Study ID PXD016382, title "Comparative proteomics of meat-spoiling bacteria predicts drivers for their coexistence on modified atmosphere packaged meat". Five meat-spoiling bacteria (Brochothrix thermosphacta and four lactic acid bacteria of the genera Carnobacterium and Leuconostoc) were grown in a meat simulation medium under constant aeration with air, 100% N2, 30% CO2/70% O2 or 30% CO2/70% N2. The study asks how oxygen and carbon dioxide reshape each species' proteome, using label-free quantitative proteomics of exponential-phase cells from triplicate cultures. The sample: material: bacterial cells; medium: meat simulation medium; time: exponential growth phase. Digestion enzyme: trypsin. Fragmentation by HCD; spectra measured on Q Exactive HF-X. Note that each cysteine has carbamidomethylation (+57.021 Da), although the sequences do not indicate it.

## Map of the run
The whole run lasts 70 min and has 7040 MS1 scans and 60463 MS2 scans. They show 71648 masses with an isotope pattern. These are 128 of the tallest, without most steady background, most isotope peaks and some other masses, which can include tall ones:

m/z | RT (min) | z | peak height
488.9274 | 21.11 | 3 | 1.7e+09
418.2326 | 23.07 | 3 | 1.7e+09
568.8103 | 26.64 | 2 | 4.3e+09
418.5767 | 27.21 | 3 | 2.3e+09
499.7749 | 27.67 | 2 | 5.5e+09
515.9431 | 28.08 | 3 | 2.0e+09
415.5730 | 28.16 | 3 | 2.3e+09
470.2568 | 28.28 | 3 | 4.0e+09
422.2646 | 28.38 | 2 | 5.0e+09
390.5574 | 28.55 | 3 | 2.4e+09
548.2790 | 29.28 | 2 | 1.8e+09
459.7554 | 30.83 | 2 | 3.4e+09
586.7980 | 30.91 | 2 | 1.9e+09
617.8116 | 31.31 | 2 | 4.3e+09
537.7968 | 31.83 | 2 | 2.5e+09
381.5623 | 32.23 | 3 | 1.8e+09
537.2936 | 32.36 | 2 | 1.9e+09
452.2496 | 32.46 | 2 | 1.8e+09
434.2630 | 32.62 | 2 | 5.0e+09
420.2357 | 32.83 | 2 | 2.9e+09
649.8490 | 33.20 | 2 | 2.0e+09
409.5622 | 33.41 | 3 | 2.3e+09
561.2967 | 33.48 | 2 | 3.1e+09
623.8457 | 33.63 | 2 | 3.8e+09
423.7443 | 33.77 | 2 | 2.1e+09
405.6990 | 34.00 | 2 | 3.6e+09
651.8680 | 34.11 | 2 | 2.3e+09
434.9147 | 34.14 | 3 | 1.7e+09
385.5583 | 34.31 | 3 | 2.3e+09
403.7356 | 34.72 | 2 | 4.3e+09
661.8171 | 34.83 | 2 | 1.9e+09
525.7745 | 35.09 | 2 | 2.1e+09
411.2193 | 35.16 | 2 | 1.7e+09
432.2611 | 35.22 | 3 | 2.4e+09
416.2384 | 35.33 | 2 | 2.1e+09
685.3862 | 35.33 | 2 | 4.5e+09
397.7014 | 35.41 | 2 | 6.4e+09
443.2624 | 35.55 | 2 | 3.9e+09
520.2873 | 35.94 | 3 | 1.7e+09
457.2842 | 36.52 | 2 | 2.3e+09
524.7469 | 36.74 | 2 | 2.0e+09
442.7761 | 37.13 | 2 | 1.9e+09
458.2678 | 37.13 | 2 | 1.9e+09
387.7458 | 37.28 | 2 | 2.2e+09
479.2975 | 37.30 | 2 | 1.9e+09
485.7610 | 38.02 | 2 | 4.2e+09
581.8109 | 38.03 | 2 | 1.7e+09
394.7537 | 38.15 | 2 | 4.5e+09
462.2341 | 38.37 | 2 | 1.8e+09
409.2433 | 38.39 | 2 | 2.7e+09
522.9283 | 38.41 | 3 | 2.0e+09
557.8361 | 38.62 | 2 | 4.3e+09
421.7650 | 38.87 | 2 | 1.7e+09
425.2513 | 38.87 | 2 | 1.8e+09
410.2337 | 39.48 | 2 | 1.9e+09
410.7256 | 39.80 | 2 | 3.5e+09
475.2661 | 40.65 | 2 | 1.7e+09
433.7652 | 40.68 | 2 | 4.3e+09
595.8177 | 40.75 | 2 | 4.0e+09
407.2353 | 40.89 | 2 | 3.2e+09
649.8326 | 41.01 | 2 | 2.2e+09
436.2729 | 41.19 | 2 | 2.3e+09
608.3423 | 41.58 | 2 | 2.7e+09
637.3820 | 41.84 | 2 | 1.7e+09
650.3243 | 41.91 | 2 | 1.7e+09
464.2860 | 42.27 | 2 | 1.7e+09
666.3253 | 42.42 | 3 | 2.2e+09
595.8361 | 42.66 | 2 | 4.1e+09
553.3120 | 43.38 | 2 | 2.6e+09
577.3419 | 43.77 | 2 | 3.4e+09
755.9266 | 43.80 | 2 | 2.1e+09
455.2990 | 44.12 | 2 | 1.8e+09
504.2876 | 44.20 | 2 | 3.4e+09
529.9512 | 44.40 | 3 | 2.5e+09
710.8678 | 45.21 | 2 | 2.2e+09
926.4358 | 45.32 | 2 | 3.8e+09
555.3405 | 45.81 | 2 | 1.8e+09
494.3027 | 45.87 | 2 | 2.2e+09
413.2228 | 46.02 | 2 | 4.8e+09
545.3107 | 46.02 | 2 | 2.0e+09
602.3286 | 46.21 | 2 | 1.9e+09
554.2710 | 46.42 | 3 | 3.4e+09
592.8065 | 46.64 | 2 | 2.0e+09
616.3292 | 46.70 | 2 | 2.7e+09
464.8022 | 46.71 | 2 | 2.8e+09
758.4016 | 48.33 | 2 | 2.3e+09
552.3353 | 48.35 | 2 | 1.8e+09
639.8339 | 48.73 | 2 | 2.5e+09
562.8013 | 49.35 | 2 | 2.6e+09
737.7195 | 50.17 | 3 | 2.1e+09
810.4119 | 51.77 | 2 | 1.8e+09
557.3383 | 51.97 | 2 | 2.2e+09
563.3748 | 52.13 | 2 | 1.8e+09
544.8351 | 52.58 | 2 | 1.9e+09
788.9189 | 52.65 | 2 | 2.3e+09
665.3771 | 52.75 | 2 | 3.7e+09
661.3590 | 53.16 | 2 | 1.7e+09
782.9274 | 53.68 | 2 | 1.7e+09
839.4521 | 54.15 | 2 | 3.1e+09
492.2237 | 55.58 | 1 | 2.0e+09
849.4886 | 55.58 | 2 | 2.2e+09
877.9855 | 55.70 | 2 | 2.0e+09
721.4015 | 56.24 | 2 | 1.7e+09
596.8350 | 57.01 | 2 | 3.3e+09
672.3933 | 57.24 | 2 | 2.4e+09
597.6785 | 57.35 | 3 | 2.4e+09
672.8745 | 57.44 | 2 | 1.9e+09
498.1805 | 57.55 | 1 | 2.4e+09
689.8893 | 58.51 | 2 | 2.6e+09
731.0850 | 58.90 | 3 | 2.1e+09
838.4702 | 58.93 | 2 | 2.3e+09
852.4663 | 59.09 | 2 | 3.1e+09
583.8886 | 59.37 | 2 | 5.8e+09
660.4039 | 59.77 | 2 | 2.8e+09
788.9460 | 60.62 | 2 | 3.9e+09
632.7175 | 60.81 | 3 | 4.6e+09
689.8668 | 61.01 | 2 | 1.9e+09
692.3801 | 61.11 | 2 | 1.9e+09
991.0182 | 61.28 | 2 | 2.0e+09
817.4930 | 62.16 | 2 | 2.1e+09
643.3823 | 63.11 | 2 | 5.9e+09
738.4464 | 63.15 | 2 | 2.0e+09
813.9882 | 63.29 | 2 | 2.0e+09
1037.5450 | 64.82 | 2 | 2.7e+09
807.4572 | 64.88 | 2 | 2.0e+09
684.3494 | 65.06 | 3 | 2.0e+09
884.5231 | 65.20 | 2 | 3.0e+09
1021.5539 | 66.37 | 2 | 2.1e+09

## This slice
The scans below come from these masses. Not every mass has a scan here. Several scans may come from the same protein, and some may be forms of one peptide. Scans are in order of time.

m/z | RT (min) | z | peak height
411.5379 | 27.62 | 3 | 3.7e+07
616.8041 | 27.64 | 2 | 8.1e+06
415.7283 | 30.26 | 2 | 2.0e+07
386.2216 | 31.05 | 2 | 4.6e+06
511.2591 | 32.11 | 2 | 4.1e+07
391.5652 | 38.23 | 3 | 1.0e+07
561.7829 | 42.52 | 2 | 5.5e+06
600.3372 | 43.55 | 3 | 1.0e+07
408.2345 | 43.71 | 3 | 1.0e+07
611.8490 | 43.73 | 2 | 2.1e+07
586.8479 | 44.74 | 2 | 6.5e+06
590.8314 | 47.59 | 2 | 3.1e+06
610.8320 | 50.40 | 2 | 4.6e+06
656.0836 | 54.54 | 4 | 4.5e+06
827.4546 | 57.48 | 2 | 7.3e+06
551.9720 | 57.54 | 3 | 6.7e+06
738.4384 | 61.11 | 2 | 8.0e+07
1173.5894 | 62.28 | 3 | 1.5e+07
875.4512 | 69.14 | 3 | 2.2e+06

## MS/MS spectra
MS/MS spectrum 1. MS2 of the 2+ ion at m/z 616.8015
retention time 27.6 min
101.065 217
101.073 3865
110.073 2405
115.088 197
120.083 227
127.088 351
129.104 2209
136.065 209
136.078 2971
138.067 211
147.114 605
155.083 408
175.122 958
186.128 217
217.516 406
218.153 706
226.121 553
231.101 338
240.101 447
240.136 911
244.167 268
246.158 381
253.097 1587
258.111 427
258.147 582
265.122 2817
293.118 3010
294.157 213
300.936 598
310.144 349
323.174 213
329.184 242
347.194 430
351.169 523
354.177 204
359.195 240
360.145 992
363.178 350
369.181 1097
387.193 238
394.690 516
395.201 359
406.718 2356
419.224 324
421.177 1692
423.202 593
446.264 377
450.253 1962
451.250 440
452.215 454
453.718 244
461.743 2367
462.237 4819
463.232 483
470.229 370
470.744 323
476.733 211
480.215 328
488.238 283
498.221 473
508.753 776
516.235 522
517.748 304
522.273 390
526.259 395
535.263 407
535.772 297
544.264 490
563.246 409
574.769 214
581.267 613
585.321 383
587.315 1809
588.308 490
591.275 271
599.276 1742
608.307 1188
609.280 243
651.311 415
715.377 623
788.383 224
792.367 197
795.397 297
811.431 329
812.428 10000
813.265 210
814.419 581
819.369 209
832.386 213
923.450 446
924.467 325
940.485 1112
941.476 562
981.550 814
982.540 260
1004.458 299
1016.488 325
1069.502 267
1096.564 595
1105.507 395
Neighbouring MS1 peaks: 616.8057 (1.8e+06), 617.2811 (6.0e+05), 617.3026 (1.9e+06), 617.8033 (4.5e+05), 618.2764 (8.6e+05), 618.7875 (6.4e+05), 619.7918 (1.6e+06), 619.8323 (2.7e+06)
What each peak is: 812.428 y7 | 462.237 y8-NH3 2+ | 101.073 immonium Q | 293.118 b2 | 136.078 immonium Y | 265.122 a2 | 110.073 immonium H | 406.718 y7 2+ | 450.253 y4 | 587.315 y5 | 421.177 b3 | 940.485 y8 | 175.122 y1 | 715.377 y6 | 226.121 internal QP | 240.101 internal EQ-H2O | 923.450 y8-NH3 | 258.111 internal EQ | 535.263 y9 2+ | 526.259 y9-H2O 2+ | 246.158 y2 | 470.744 y8 2+ | 795.397 y7-NH3 | 120.083 immonium F | 294.157 y5 2+
Putative IDs: {"YEQPQHGFAR": "almost certain"}
Likely interfering peptide: HDGIVEHVEAK [z=2] - 147.114 y1 | 218.153 y2 | 253.097 b2 | 347.194 y3 | 423.202 b4 | 446.264 y4 | 522.273 b5 | 788.383 b7 | 981.550 y9 | 1016.488 b9

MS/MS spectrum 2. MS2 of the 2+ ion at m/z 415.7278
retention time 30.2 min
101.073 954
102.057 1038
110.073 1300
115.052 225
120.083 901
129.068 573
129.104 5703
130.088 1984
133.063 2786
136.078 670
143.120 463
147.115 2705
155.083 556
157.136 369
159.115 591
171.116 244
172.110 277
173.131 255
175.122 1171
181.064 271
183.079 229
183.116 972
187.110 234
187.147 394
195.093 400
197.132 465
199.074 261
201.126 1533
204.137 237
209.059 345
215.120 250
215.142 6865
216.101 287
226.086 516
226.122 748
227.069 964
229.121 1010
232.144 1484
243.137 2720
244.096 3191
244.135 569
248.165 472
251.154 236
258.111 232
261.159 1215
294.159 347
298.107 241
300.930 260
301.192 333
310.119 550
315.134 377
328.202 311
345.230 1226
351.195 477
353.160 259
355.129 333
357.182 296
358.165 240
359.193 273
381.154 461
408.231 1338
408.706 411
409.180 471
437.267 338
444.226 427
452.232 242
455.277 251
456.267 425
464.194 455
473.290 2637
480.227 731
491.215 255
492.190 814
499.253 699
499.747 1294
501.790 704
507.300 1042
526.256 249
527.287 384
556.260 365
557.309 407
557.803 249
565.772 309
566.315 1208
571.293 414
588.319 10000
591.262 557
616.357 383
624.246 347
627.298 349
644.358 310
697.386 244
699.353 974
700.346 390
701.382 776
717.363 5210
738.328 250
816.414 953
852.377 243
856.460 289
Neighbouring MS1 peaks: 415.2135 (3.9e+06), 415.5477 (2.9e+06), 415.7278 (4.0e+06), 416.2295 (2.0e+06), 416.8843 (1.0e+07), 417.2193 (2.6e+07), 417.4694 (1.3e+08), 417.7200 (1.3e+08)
What each peak is: 588.319 y5 | 215.142 a2 | 717.363 y6 | 243.137 b2 | 473.290 y4 | 232.144 y2 | 345.230 y3 | 175.122 y1 | 102.057 immonium E | 699.353 y6-H2O | 101.073 immonium Q | 456.267 y4-NH3 | 571.293 y5-NH3 | 328.202 y3-NH3 | 455.277 y4-H2O | 358.165 b3
Putative IDs: {"LEDQLGR": "almost certain"}
Likely interfering peptide: IDQADGHVFNK [z=3] - 147.115 y1 | 229.121 b2 | 261.159 y2 | 357.182 b3 | 408.231 y3 | 507.300 y4 | 644.358 y5 | 701.382 y6 | 816.414 y7

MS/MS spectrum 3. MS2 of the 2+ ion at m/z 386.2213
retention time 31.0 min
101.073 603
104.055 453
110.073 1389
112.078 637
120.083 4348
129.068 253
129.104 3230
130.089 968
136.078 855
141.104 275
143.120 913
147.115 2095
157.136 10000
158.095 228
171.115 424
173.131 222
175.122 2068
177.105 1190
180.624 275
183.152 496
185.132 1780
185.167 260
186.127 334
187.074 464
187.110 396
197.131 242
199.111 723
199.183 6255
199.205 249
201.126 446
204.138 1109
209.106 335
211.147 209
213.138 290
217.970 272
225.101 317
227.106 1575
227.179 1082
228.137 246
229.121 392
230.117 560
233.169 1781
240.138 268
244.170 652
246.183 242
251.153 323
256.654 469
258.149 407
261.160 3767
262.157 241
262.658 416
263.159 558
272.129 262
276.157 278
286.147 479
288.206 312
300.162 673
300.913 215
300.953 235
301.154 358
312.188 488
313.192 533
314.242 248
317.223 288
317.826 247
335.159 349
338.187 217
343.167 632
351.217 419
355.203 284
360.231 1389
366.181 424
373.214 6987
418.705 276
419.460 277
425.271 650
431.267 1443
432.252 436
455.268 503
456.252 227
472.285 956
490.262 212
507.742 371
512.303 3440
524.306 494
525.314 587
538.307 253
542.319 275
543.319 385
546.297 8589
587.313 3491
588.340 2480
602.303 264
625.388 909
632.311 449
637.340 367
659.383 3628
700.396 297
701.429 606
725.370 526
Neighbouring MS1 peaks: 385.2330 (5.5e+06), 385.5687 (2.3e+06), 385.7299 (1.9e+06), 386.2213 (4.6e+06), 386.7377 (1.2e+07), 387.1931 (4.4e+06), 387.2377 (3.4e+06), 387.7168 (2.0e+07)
What each peak is: 157.136 a2 | 373.214 y3 | 587.313 y5 | 129.104 y1-H2O | 147.115 y1 | 185.132 b2 | 130.089 y1-NH3 | 472.285 y4 | 300.162 b3 | 258.149 y2-H2O | 700.396 y6 | 355.203 y3-H2O | 276.157 y2
Putative IDs: {"AIDVPEK": "almost certain"}

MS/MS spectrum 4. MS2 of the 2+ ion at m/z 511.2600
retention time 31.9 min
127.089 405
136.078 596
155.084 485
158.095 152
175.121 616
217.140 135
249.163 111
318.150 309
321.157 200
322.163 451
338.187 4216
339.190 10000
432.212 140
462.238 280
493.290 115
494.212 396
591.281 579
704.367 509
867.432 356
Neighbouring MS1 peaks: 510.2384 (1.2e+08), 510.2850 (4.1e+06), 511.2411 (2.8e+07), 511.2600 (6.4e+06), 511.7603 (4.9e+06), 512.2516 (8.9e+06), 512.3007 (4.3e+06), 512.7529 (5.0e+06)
What each peak is: 175.121 y1 | 136.078 immonium Y | 591.281 y5 | 704.367 y6 | 155.084 b2 | 127.089 a2 | 867.432 y7 | 318.150 b3 | 462.238 y4 | 158.095 y1-NH3
Putative IDs: {"GPYLEASER": "almost certain"}

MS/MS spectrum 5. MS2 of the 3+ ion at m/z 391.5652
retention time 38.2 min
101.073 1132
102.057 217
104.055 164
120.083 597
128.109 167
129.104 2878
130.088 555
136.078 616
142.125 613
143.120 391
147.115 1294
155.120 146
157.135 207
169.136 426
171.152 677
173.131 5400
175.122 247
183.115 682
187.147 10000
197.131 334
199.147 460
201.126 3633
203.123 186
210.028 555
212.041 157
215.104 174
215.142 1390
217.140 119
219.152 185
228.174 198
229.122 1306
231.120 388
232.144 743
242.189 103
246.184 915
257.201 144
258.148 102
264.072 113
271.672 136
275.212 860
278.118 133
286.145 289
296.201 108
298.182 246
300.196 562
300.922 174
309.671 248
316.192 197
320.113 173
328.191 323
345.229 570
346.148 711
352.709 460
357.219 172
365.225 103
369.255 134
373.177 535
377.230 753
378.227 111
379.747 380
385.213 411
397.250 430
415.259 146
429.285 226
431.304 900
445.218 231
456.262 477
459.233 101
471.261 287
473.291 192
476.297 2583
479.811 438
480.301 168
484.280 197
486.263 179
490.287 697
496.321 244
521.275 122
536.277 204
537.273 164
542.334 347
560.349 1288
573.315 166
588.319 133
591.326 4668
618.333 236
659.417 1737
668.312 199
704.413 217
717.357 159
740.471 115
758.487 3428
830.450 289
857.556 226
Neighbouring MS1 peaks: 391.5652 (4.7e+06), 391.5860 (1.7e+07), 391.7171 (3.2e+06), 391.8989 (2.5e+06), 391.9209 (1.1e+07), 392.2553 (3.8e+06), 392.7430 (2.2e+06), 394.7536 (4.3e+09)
Relative to scan 2, this peptide measures about 342.23 Da heavier. Recurring here: that scan's y1, y2, y3, y4, y5 and y6.
What each peak is: 187.147 a2 | 215.142 b2 | 101.073 immonium Q | 232.144 y2 | 345.229 y3 | 456.262 y4-NH3 | 197.131 b2-H2O | 830.450 y7 | 471.261 y8-NH3 2+ | 175.122 y1 | 102.057 immonium E | 473.291 y4 | 486.263 internal KLED | 717.357 y6 | 588.319 y5
Putative IDs: {"TIKLEDQLGR": "almost certain"}
Likely interfering peptide: TITVVVEGVKK [z=3] - 147.115 y1 | 275.212 y2 | 316.192 b3 | 415.259 b4 | 431.304 y4 | 560.349 y5 | 659.417 y6 | 758.487 y7 | 857.556 y8

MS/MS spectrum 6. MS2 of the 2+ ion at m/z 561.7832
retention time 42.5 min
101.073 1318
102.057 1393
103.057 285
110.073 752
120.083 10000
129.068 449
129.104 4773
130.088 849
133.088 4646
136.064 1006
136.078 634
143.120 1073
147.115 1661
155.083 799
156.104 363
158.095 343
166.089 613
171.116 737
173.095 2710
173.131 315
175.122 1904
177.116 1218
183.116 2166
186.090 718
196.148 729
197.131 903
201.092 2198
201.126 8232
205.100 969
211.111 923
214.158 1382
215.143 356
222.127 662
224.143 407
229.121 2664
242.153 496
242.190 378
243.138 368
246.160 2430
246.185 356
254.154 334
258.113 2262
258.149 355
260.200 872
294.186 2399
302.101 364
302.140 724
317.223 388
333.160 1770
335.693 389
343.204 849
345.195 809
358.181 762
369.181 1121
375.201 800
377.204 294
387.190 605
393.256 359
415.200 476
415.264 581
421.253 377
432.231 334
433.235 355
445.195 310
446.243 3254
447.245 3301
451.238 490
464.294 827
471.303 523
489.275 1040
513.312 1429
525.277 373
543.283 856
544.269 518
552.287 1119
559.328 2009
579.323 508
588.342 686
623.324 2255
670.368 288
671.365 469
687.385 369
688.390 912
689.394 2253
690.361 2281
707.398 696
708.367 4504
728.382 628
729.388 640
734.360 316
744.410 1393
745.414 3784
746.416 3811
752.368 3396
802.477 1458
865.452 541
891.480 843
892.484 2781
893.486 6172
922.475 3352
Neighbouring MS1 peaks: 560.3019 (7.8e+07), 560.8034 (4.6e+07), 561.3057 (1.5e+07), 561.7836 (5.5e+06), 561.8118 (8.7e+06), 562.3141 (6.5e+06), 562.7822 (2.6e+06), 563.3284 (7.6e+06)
What each peak is: 120.083 immonium F | 752.368 y6 | 922.475 y8 | 173.095 a2 | 258.113 b3 | 623.324 y5 | 201.092 b2 | 175.122 y1 | 102.057 immonium E | 552.287 y4 | 302.140 internal EAT | 865.452 y7 | 451.238 y3 | 433.235 y7 2+ | 158.095 y1-NH3 | 734.360 y6-H2O
Putative IDs: {"AEGLEATFER": "almost certain"}

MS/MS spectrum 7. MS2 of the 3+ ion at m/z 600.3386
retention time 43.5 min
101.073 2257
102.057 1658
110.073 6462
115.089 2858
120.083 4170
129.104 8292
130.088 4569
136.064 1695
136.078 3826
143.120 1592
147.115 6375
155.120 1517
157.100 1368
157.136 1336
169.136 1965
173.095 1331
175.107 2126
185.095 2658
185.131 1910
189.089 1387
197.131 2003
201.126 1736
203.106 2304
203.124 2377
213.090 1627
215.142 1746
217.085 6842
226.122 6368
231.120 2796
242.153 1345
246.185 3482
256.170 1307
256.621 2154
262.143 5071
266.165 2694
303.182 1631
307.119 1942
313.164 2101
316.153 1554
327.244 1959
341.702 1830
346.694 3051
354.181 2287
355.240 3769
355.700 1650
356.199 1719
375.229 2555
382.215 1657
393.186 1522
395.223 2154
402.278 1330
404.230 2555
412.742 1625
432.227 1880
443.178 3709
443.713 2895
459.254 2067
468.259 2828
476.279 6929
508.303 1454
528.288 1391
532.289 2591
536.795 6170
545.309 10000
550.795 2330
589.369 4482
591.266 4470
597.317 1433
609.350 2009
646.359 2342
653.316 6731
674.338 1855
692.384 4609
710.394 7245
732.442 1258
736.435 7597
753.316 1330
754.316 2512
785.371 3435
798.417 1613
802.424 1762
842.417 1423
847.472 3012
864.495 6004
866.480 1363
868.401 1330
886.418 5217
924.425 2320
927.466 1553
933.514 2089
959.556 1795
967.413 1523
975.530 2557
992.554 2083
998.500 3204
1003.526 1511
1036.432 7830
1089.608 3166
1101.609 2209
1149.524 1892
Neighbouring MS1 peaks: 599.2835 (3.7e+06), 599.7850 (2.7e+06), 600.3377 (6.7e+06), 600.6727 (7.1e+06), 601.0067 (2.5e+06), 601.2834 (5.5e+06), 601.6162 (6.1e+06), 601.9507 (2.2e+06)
What each peak is: 545.309 y9 2+ | 129.104 y1-H2O | 736.435 y6 | 710.394 b6 | 476.279 y4 | 110.073 immonium H | 147.115 y1 | 536.795 y9-NH3 2+ | 864.495 y7 | 262.143 y2 | 692.384 b6-H2O | 130.088 y1-NH3 | 589.369 y5 | 120.083 immonium F | 1089.608 y9 | 346.694 b6-H2O 2+ | 847.472 y7-NH3 | 468.259 b8 2+ | 266.165 b2 | 532.289 b9 2+ | 975.530 y8-NH3 | 375.229 y3 | 404.230 b7 2+ | 354.181 internal PQQ | 101.073 immonium Q | 395.223 b7-H2O 2+ | 992.554 y8 | 459.254 y4-NH3 | 609.350 b5 | 102.057 immonium E | 355.700 b6 2+
Putative IDs: {"HKLTETPQQFITLDK": "almost certain"}

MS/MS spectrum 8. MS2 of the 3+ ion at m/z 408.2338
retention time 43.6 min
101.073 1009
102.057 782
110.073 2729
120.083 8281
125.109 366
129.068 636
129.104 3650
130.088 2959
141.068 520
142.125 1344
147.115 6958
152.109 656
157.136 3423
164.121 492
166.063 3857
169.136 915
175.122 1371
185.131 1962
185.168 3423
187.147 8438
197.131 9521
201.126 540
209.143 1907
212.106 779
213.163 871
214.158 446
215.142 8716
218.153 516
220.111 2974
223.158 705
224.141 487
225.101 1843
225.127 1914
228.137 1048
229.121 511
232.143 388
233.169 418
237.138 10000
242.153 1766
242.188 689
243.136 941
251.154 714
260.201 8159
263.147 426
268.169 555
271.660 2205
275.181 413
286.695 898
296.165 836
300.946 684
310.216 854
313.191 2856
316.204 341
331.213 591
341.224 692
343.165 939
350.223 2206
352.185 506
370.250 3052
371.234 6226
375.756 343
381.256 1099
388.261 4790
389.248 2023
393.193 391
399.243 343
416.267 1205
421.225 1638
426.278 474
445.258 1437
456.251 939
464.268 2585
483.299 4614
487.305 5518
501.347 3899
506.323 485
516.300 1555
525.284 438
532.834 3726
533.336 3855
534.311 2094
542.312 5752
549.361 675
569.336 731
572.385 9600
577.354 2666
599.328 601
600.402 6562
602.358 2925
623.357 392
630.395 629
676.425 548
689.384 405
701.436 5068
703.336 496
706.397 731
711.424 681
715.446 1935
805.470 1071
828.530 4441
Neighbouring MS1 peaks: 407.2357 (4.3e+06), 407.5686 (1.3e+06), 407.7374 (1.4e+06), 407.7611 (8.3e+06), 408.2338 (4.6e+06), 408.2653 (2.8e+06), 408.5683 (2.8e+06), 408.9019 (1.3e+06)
What each peak is: 120.083 immonium F | 542.312 y5 | 110.073 immonium H | 271.660 y5 2+ | 534.311 b5 | 225.101 b2 | 421.225 b4 | 516.300 b5-H2O | 445.258 y4 | 175.122 y1 | 331.213 y3 | 525.284 y5-NH3 | 263.147 y5-NH3 2+ | 689.384 y6 | 232.143 y2
Putative IDs: {"HSPVLFPNVGR": "highly likely"}

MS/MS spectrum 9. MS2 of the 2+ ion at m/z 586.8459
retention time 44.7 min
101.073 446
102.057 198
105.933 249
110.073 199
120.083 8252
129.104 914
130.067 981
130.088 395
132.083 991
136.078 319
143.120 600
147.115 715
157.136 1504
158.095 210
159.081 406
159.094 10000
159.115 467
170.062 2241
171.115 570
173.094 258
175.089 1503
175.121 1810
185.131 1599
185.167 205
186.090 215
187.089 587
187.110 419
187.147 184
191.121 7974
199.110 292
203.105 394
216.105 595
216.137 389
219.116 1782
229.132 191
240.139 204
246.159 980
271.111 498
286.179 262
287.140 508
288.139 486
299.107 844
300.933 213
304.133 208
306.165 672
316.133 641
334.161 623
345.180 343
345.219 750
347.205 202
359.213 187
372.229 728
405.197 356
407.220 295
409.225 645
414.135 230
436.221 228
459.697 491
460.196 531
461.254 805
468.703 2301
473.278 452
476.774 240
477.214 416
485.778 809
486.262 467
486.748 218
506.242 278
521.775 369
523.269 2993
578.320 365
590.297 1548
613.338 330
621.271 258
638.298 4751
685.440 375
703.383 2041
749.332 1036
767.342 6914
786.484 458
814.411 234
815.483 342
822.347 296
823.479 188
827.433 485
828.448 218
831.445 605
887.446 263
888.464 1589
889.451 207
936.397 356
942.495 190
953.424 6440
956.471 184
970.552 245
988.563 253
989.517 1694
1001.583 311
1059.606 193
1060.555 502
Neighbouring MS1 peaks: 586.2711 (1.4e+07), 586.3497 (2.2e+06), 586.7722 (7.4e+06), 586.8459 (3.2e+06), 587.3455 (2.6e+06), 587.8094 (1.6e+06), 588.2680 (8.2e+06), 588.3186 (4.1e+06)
What each peak is: 175.121 y1 | 345.219 y3 | 473.278 y4 | 578.320 parent-NH3 2+ | 828.448 b7 | 158.095 y1-NH3 | 187.147 a2
Putative IDs: {"TIKLEDQLGR": "more likely than not"}

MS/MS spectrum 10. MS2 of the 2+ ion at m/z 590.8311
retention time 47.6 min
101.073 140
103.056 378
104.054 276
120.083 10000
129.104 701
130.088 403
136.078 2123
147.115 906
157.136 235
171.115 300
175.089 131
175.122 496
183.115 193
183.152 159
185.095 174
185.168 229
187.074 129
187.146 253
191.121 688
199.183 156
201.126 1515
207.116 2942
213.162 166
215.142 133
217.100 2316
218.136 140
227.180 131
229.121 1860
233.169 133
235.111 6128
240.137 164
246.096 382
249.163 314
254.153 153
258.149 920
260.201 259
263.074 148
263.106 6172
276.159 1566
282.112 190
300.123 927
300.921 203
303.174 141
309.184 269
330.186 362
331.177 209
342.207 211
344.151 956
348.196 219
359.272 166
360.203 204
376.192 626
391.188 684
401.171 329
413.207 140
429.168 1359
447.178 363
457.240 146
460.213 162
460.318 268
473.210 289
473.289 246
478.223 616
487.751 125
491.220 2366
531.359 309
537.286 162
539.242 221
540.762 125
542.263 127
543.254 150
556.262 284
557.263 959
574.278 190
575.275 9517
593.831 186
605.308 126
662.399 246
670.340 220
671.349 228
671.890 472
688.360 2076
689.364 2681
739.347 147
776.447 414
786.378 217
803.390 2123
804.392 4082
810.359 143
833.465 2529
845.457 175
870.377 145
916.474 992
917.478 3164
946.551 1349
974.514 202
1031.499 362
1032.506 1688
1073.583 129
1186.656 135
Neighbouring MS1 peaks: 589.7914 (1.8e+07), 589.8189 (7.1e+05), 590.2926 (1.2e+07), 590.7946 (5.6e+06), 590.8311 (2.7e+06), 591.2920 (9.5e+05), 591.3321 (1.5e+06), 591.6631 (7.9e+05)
What each peak is: 235.111 b2 | 804.392 b8-H2O | 207.116 a2 | 833.465 y8 | 217.100 b2-H2O | 136.078 immonium Y | 946.551 y9 | 147.115 y1 | 129.104 y1-H2O | 776.447 y7 | 130.088 y1-NH3 | 330.186 b3-H2O | 531.359 y5 | 104.054 immonium M | 460.318 y4 | 260.201 y2 | 662.399 y6 | 348.196 b3 | 359.272 y3
Putative IDs: {"AYIGNMATVIK": "almost certain"}
Likely interfering peptide: FDIDIPSDEK [z=2] - 263.106 b2 | 276.159 y2 | 376.192 b3 | 391.188 y3 | 478.223 y4 | 491.220 b4 | 575.275 y5 | 688.360 y6 | 803.390 y7 | 916.474 y8 | 1031.499 y9

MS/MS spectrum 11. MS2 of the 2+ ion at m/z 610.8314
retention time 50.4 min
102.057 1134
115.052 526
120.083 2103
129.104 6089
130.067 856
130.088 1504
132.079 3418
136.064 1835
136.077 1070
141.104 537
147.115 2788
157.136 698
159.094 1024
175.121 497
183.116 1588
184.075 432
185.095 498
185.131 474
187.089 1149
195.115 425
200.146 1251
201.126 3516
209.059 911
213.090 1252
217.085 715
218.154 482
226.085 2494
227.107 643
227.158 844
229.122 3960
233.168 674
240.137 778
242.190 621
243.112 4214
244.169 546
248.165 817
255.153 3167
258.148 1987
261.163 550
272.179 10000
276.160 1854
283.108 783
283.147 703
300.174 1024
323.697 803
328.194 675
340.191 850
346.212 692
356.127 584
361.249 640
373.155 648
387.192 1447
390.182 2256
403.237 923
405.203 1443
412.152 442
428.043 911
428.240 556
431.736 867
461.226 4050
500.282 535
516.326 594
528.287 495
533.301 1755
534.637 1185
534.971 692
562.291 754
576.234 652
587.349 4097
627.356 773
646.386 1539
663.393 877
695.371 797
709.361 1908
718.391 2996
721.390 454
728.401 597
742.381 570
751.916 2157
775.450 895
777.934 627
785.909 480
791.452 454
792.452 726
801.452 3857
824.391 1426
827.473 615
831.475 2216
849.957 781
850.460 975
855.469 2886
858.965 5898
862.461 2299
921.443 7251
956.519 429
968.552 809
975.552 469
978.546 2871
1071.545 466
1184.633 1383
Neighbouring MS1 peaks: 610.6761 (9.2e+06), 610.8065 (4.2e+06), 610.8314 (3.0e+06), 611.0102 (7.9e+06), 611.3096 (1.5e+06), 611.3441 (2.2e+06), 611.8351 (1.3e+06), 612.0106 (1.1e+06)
What each peak is: 129.104 y1-H2O | 243.112 b2 | 587.349 y5 | 718.391 y6 | 978.546 y8 | 147.115 y1 | 226.085 b2-NH3 | 390.182 b3 | 831.475 y7 | 120.083 immonium F | 130.088 y1-NH3 | 102.057 immonium E | 248.165 y2 | 373.155 b3-NH3 | 361.249 y3
Putative IDs: {"NQFIMPEITK": "almost certain"}
Likely interfering peptide: LDVLREELSELKEEK [z=3] - 229.122 b2 | 276.160 y2 | 405.203 y3 | 533.301 y4 | 646.386 y5 | 855.469 b7 | 862.461 y7 | 968.552 b8 | 975.552 y8 | 1184.633 b10

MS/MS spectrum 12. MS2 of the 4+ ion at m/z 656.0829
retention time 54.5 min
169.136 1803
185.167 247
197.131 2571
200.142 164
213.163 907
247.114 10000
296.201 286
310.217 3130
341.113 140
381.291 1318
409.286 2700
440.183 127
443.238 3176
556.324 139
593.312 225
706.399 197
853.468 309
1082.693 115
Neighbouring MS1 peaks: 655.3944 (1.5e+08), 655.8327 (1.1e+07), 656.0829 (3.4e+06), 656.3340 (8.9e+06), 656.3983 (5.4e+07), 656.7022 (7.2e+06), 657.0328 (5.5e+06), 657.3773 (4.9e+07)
What each peak is: nothing assigned
Putative IDs: unassigned

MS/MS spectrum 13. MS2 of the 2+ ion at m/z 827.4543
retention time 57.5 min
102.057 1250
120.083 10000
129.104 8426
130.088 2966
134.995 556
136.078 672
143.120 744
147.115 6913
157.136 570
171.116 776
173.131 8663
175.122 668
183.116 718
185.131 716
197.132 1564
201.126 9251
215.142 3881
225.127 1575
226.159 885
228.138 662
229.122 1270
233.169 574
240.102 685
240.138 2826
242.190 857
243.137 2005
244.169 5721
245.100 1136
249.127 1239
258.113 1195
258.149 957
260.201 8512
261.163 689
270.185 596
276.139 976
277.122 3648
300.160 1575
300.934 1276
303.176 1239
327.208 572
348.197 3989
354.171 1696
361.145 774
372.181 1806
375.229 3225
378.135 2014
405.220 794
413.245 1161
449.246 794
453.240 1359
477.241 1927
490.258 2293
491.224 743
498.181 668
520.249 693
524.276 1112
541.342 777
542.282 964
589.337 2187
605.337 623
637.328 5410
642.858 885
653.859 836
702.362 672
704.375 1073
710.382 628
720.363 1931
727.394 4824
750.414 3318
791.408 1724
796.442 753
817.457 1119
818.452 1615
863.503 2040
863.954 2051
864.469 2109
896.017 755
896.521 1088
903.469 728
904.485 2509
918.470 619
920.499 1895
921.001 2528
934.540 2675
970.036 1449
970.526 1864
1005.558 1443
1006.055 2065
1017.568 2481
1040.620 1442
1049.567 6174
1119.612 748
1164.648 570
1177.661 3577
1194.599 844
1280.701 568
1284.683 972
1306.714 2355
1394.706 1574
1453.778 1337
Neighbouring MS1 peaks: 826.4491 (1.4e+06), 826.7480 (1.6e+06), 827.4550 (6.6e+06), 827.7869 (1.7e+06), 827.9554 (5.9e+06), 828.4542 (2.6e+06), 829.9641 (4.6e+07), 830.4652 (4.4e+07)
What each peak is: 120.083 immonium F | 201.126 b2 | 173.131 a2 | 260.201 y2 | 129.104 y1-H2O | 147.115 y1 | 1049.567 y9 | 637.328 y5 | 727.394 y12 2+ | 348.197 b3 | 277.122 internal FE | 1177.661 y10 | 750.414 y6 | 375.229 y3 | 130.088 y1-NH3 | 240.138 internal EK-H2O | 934.540 y8 | 904.485 b8 | 1017.568 b9 | 1306.714 y11 | 490.258 y4 | 589.337 y10 2+ | 863.503 y7 | 378.135 internal FDD | 720.363 b6 | 477.241 b4 | 791.408 b7 | 818.452 parent-H2O 2+ | 300.160 internal DAL | 1394.706 b12 | 1453.778 y12 | 229.122 internal DL | 102.057 immonium E | 249.127 internal FE-CO | 413.245 internal DALI | 258.149 internal EK | 242.190 y2-H2O | 653.859 y11 2+ | 405.220 internal FEK | 449.246 a4 | 491.224 internal IFDD | 183.116 b2-H2O | 185.131 internal AL | 520.249 internal FEKD | 261.163 internal LF | 702.362 b6-H2O | 605.337 b5 | 233.169 internal LF-CO | 157.136 internal AL-CO | 1164.648 b10
Putative IDs: {"SLFEKDALIFDDLK": "almost certain"}

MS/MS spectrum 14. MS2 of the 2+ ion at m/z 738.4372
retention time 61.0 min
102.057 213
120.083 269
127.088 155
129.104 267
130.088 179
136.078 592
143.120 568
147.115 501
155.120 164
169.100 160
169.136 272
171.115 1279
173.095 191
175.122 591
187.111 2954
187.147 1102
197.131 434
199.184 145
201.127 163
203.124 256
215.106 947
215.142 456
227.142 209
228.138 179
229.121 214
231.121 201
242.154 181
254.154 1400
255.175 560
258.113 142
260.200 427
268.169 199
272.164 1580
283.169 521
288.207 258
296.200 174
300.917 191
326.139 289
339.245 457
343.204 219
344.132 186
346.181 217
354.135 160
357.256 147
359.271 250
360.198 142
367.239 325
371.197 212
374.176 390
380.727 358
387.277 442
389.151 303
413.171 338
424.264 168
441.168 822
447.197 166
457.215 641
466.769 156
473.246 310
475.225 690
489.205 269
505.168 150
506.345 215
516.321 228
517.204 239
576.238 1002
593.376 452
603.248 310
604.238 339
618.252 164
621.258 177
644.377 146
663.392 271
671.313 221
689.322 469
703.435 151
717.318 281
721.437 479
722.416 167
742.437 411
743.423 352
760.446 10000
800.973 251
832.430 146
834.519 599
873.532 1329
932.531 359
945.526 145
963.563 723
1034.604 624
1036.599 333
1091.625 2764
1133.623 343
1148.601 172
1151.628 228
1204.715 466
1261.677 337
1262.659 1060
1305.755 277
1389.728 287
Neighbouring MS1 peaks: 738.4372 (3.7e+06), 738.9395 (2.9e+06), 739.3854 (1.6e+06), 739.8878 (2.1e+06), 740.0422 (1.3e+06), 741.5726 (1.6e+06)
What each peak is: 1091.625 y10 | 272.164 b3 | 254.154 b3-H2O | 171.115 b2 | 963.563 y8 | 1034.604 y9 | 834.519 y7 | 143.120 a2 | 147.115 y1 | 721.437 y6 | 1204.715 y11 | 593.376 y5 | 260.200 y2 | 367.239 b4-H2O | 1305.755 y12 | 120.083 immonium F | 129.104 y1-H2O | 359.271 y3 | 343.204 internal ATLG | 506.345 y4 | 102.057 immonium E | 371.197 internal ELQ | 242.154 internal LGA | 130.088 y1-NH3 | 424.264 b5-H2O | 644.377 y12-H2O 2+ | 258.113 internal GAE
Putative IDs: {"VATLGAELQSFVLK": "almost certain"}

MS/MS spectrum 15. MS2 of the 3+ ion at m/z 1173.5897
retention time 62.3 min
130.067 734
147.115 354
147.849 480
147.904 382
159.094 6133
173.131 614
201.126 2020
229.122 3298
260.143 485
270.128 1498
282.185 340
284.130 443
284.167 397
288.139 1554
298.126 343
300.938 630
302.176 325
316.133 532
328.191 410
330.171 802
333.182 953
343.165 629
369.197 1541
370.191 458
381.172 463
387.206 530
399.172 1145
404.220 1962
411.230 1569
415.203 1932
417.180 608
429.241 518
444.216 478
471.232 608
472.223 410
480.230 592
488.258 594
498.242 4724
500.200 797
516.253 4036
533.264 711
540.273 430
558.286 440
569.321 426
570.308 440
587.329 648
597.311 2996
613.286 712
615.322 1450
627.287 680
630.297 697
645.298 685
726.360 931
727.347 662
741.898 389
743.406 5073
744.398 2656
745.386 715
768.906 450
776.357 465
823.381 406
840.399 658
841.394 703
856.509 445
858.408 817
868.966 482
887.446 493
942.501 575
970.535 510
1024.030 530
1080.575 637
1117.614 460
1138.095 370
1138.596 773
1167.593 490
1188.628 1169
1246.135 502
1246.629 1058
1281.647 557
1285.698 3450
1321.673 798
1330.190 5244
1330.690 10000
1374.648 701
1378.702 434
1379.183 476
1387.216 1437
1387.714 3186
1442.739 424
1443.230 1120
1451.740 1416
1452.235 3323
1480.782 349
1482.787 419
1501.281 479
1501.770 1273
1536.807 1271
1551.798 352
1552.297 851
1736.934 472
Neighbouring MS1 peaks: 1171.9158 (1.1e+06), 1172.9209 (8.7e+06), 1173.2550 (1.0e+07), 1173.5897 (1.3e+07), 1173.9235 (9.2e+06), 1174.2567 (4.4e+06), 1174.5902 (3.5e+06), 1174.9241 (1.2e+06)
What each peak is: 159.094 immonium W | 743.406 y7 | 498.242 b4-H2O | 516.253 b4 | 1285.698 y12 | 229.122 b2 | 597.311 b5-H2O | 201.126 a2 | 404.220 y4 | 415.203 b3 | 411.230 internal PLEA | 288.139 internal WT | 270.128 internal WT-H2O | 615.322 b5 | 1536.807 y15 | 399.172 internal EWT-H2O | 1246.629 y23 2+ isotope | 333.182 y3 | 726.360 b6-H2O | 858.408 b7 | 330.171 internal TVE | 1321.673 y25-NH3 2+ | 1138.596 y21 2+ isotope | 533.264 y5 | 840.399 b7-H2O | 587.329 a5 | 1080.575 y20 2+ | 343.165 internal VEN | 417.180 internal EWT | 488.258 a4 | 942.501 y18 2+ | 1281.647 y24 2+ | 316.133 internal EW | 387.206 a3 | 1024.030 y19 2+ | 970.535 y9 | 1246.135 y23 2+ | 260.143 internal WT-CO | 868.966 y17 2+ | 444.216 internal TVEN | 1736.934 y17 | 1117.614 y10 | 768.906 y15 2+ | 284.130 internal PAD | 1138.095 y21 2+ | 147.115 y1
Putative IDs: {"VEWTVENPADTDLYFSIGGHPAFNIPLEAGEK isolated at M+2": "almost certain"}

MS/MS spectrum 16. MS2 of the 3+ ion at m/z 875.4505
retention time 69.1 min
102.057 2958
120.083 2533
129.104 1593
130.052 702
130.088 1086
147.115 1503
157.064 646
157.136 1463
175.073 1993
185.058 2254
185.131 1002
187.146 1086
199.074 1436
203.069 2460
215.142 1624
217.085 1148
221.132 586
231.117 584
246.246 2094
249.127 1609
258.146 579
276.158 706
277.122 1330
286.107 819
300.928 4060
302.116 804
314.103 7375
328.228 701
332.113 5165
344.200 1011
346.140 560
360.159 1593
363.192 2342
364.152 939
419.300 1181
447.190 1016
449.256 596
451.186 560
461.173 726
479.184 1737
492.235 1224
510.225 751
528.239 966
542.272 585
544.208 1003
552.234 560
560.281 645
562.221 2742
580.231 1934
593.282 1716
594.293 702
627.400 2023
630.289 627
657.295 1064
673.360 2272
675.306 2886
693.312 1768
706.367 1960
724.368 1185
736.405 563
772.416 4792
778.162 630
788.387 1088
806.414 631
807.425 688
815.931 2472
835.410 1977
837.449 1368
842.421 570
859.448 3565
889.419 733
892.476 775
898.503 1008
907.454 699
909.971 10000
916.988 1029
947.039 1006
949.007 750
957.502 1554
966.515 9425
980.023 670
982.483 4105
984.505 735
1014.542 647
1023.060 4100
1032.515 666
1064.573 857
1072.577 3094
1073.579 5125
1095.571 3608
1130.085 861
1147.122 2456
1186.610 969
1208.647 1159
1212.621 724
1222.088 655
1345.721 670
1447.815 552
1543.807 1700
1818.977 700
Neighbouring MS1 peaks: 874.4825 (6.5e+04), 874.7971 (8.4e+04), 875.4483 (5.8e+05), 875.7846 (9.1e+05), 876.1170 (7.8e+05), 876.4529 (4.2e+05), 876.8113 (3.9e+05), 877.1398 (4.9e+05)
What each peak is: 909.971 y16 2+ | 966.515 y17 2+ | 314.103 b3-H2O | 332.113 b3 | 1073.579 y19 2+ | 772.416 y13 2+ | 982.483 y8 | 1023.060 y18 2+ | 1095.571 y9 | 859.448 y15 2+ | 102.057 immonium E | 675.306 b6-H2O | 562.221 b5-H2O | 120.083 immonium F | 815.931 y14 2+ | 203.069 b2 | 1147.122 y20 2+ | 363.192 y3 | 673.360 y11 2+ | 185.058 b2-H2O | 175.073 a2 | 835.410 y7 | 706.367 y6 | 580.231 b5 | 693.312 b6 | 479.184 b4 | 593.282 y5 | 1543.807 y13 | 215.142 internal TL | 249.127 internal FT | 129.104 y1-H2O | 957.502 y17-H2O 2+ | 147.115 y1 | 199.074 internal SE-H2O | 277.122 internal EF | 492.235 y4 | 1208.647 y10 | 217.085 internal SE | 788.387 b7-H2O | 187.146 internal TL-CO | 130.088 y1-NH3 | 364.152 internal SEF | 1064.573 y19-H2O 2+ | 461.173 b4-H2O | 276.158 y2 | 328.228 internal TLL | 907.454 b8 | 807.425 y14-NH3 2+ | 1345.721 y11 | 1014.542 y18-NH3 2+ | 806.414 b7 | 449.256 internal PTHL | 221.132 internal FT-CO | 231.117 internal FT-H2O | 258.146 y2-H2O | 552.234 a5 | 451.186 a4
Putative IDs: {"DSEFTLLTSSPTHLLFELTESEK": "almost certain"}

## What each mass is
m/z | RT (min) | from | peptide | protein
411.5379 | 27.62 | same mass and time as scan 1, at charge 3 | YEQPQHGFAR | Aldose 1-epimerase family protein (A0A291KIQ8)
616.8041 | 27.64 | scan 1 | YEQPQHGFAR | Aldose 1-epimerase family protein (A0A291KIQ8)
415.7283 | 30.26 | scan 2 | LEDQLGR | Aldose 1-epimerase family protein (A0A291KIQ8)
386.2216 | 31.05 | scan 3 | AIDVPEK | Putative hemin transport system permease protein HrtB (A0A1D2KDE2)
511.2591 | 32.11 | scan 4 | GPYLEASER | Aldose 1-epimerase family protein (A0A291KIQ8)
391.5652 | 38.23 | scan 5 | TIKLEDQLGR | Aldose 1-epimerase family protein (A0A291KIQ8)
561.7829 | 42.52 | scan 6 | AEGLEATFER | Aldose 1-epimerase family protein (A0A291KIQ8)
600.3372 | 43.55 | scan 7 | HKLTETPQQFITLDK | Aldose 1-epimerase family protein (A0A291KIQ8)
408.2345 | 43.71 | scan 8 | HSPVLFPNVGR | Aldose 1-epimerase family protein (A0A291KIQ8)
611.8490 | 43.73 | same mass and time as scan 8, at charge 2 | HSPVLFPNVGR | Aldose 1-epimerase family protein (A0A291KIQ8)
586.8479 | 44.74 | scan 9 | TIKLEDQLGR (uncertain) | Aldose 1-epimerase family protein (A0A291KIQ8), if the peptide is right
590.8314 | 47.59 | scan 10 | AYIGNMATVIK | Putative hemin transport system permease protein HrtB (A0A1D2KDE2)
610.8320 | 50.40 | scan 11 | NQFIMPEITK | Putative hemin transport system permease protein HrtB (A0A1D2KDE2)
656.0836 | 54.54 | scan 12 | no label | -
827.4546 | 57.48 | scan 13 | SLFEKDALIFDDLK | Aldose 1-epimerase family protein (A0A291KIQ8)
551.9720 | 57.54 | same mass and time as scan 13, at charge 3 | SLFEKDALIFDDLK | Aldose 1-epimerase family protein (A0A291KIQ8)
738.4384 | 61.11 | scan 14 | VATLGAELQSFVLK | Aldose 1-epimerase family protein (A0A291KIQ8)
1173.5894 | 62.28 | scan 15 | VEWTVENPADTDLYFSIGGHPAFNIPLEAGEK isolated at M+2 | Aldose 1-epimerase family protein (A0A291KIQ8)
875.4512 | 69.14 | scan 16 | DSEFTLLTSSPTHLLFELTESEK | Aldose 1-epimerase family protein (A0A291KIQ8)

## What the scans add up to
- Scans 1, 2, 4, 5, 6, 7, 8, 13, 14, 15 and 16: 11 peptides of Aldose 1-epimerase family protein (CNY62_12145, A0A291KIQ8). These scans cover residues 88-97, 123-136, 154-164, 177-209, 233-264 and 285-332 of its 399 residues. Scan 9 may belong here too.
- Scans 3, 10 and 11: 3 peptides of Putative hemin transport system permease protein HrtB (BTBSAS_210012, A0A1D2KDE2). These scans cover residues 77-83, 86-96 and 114-123 of its 358 residues.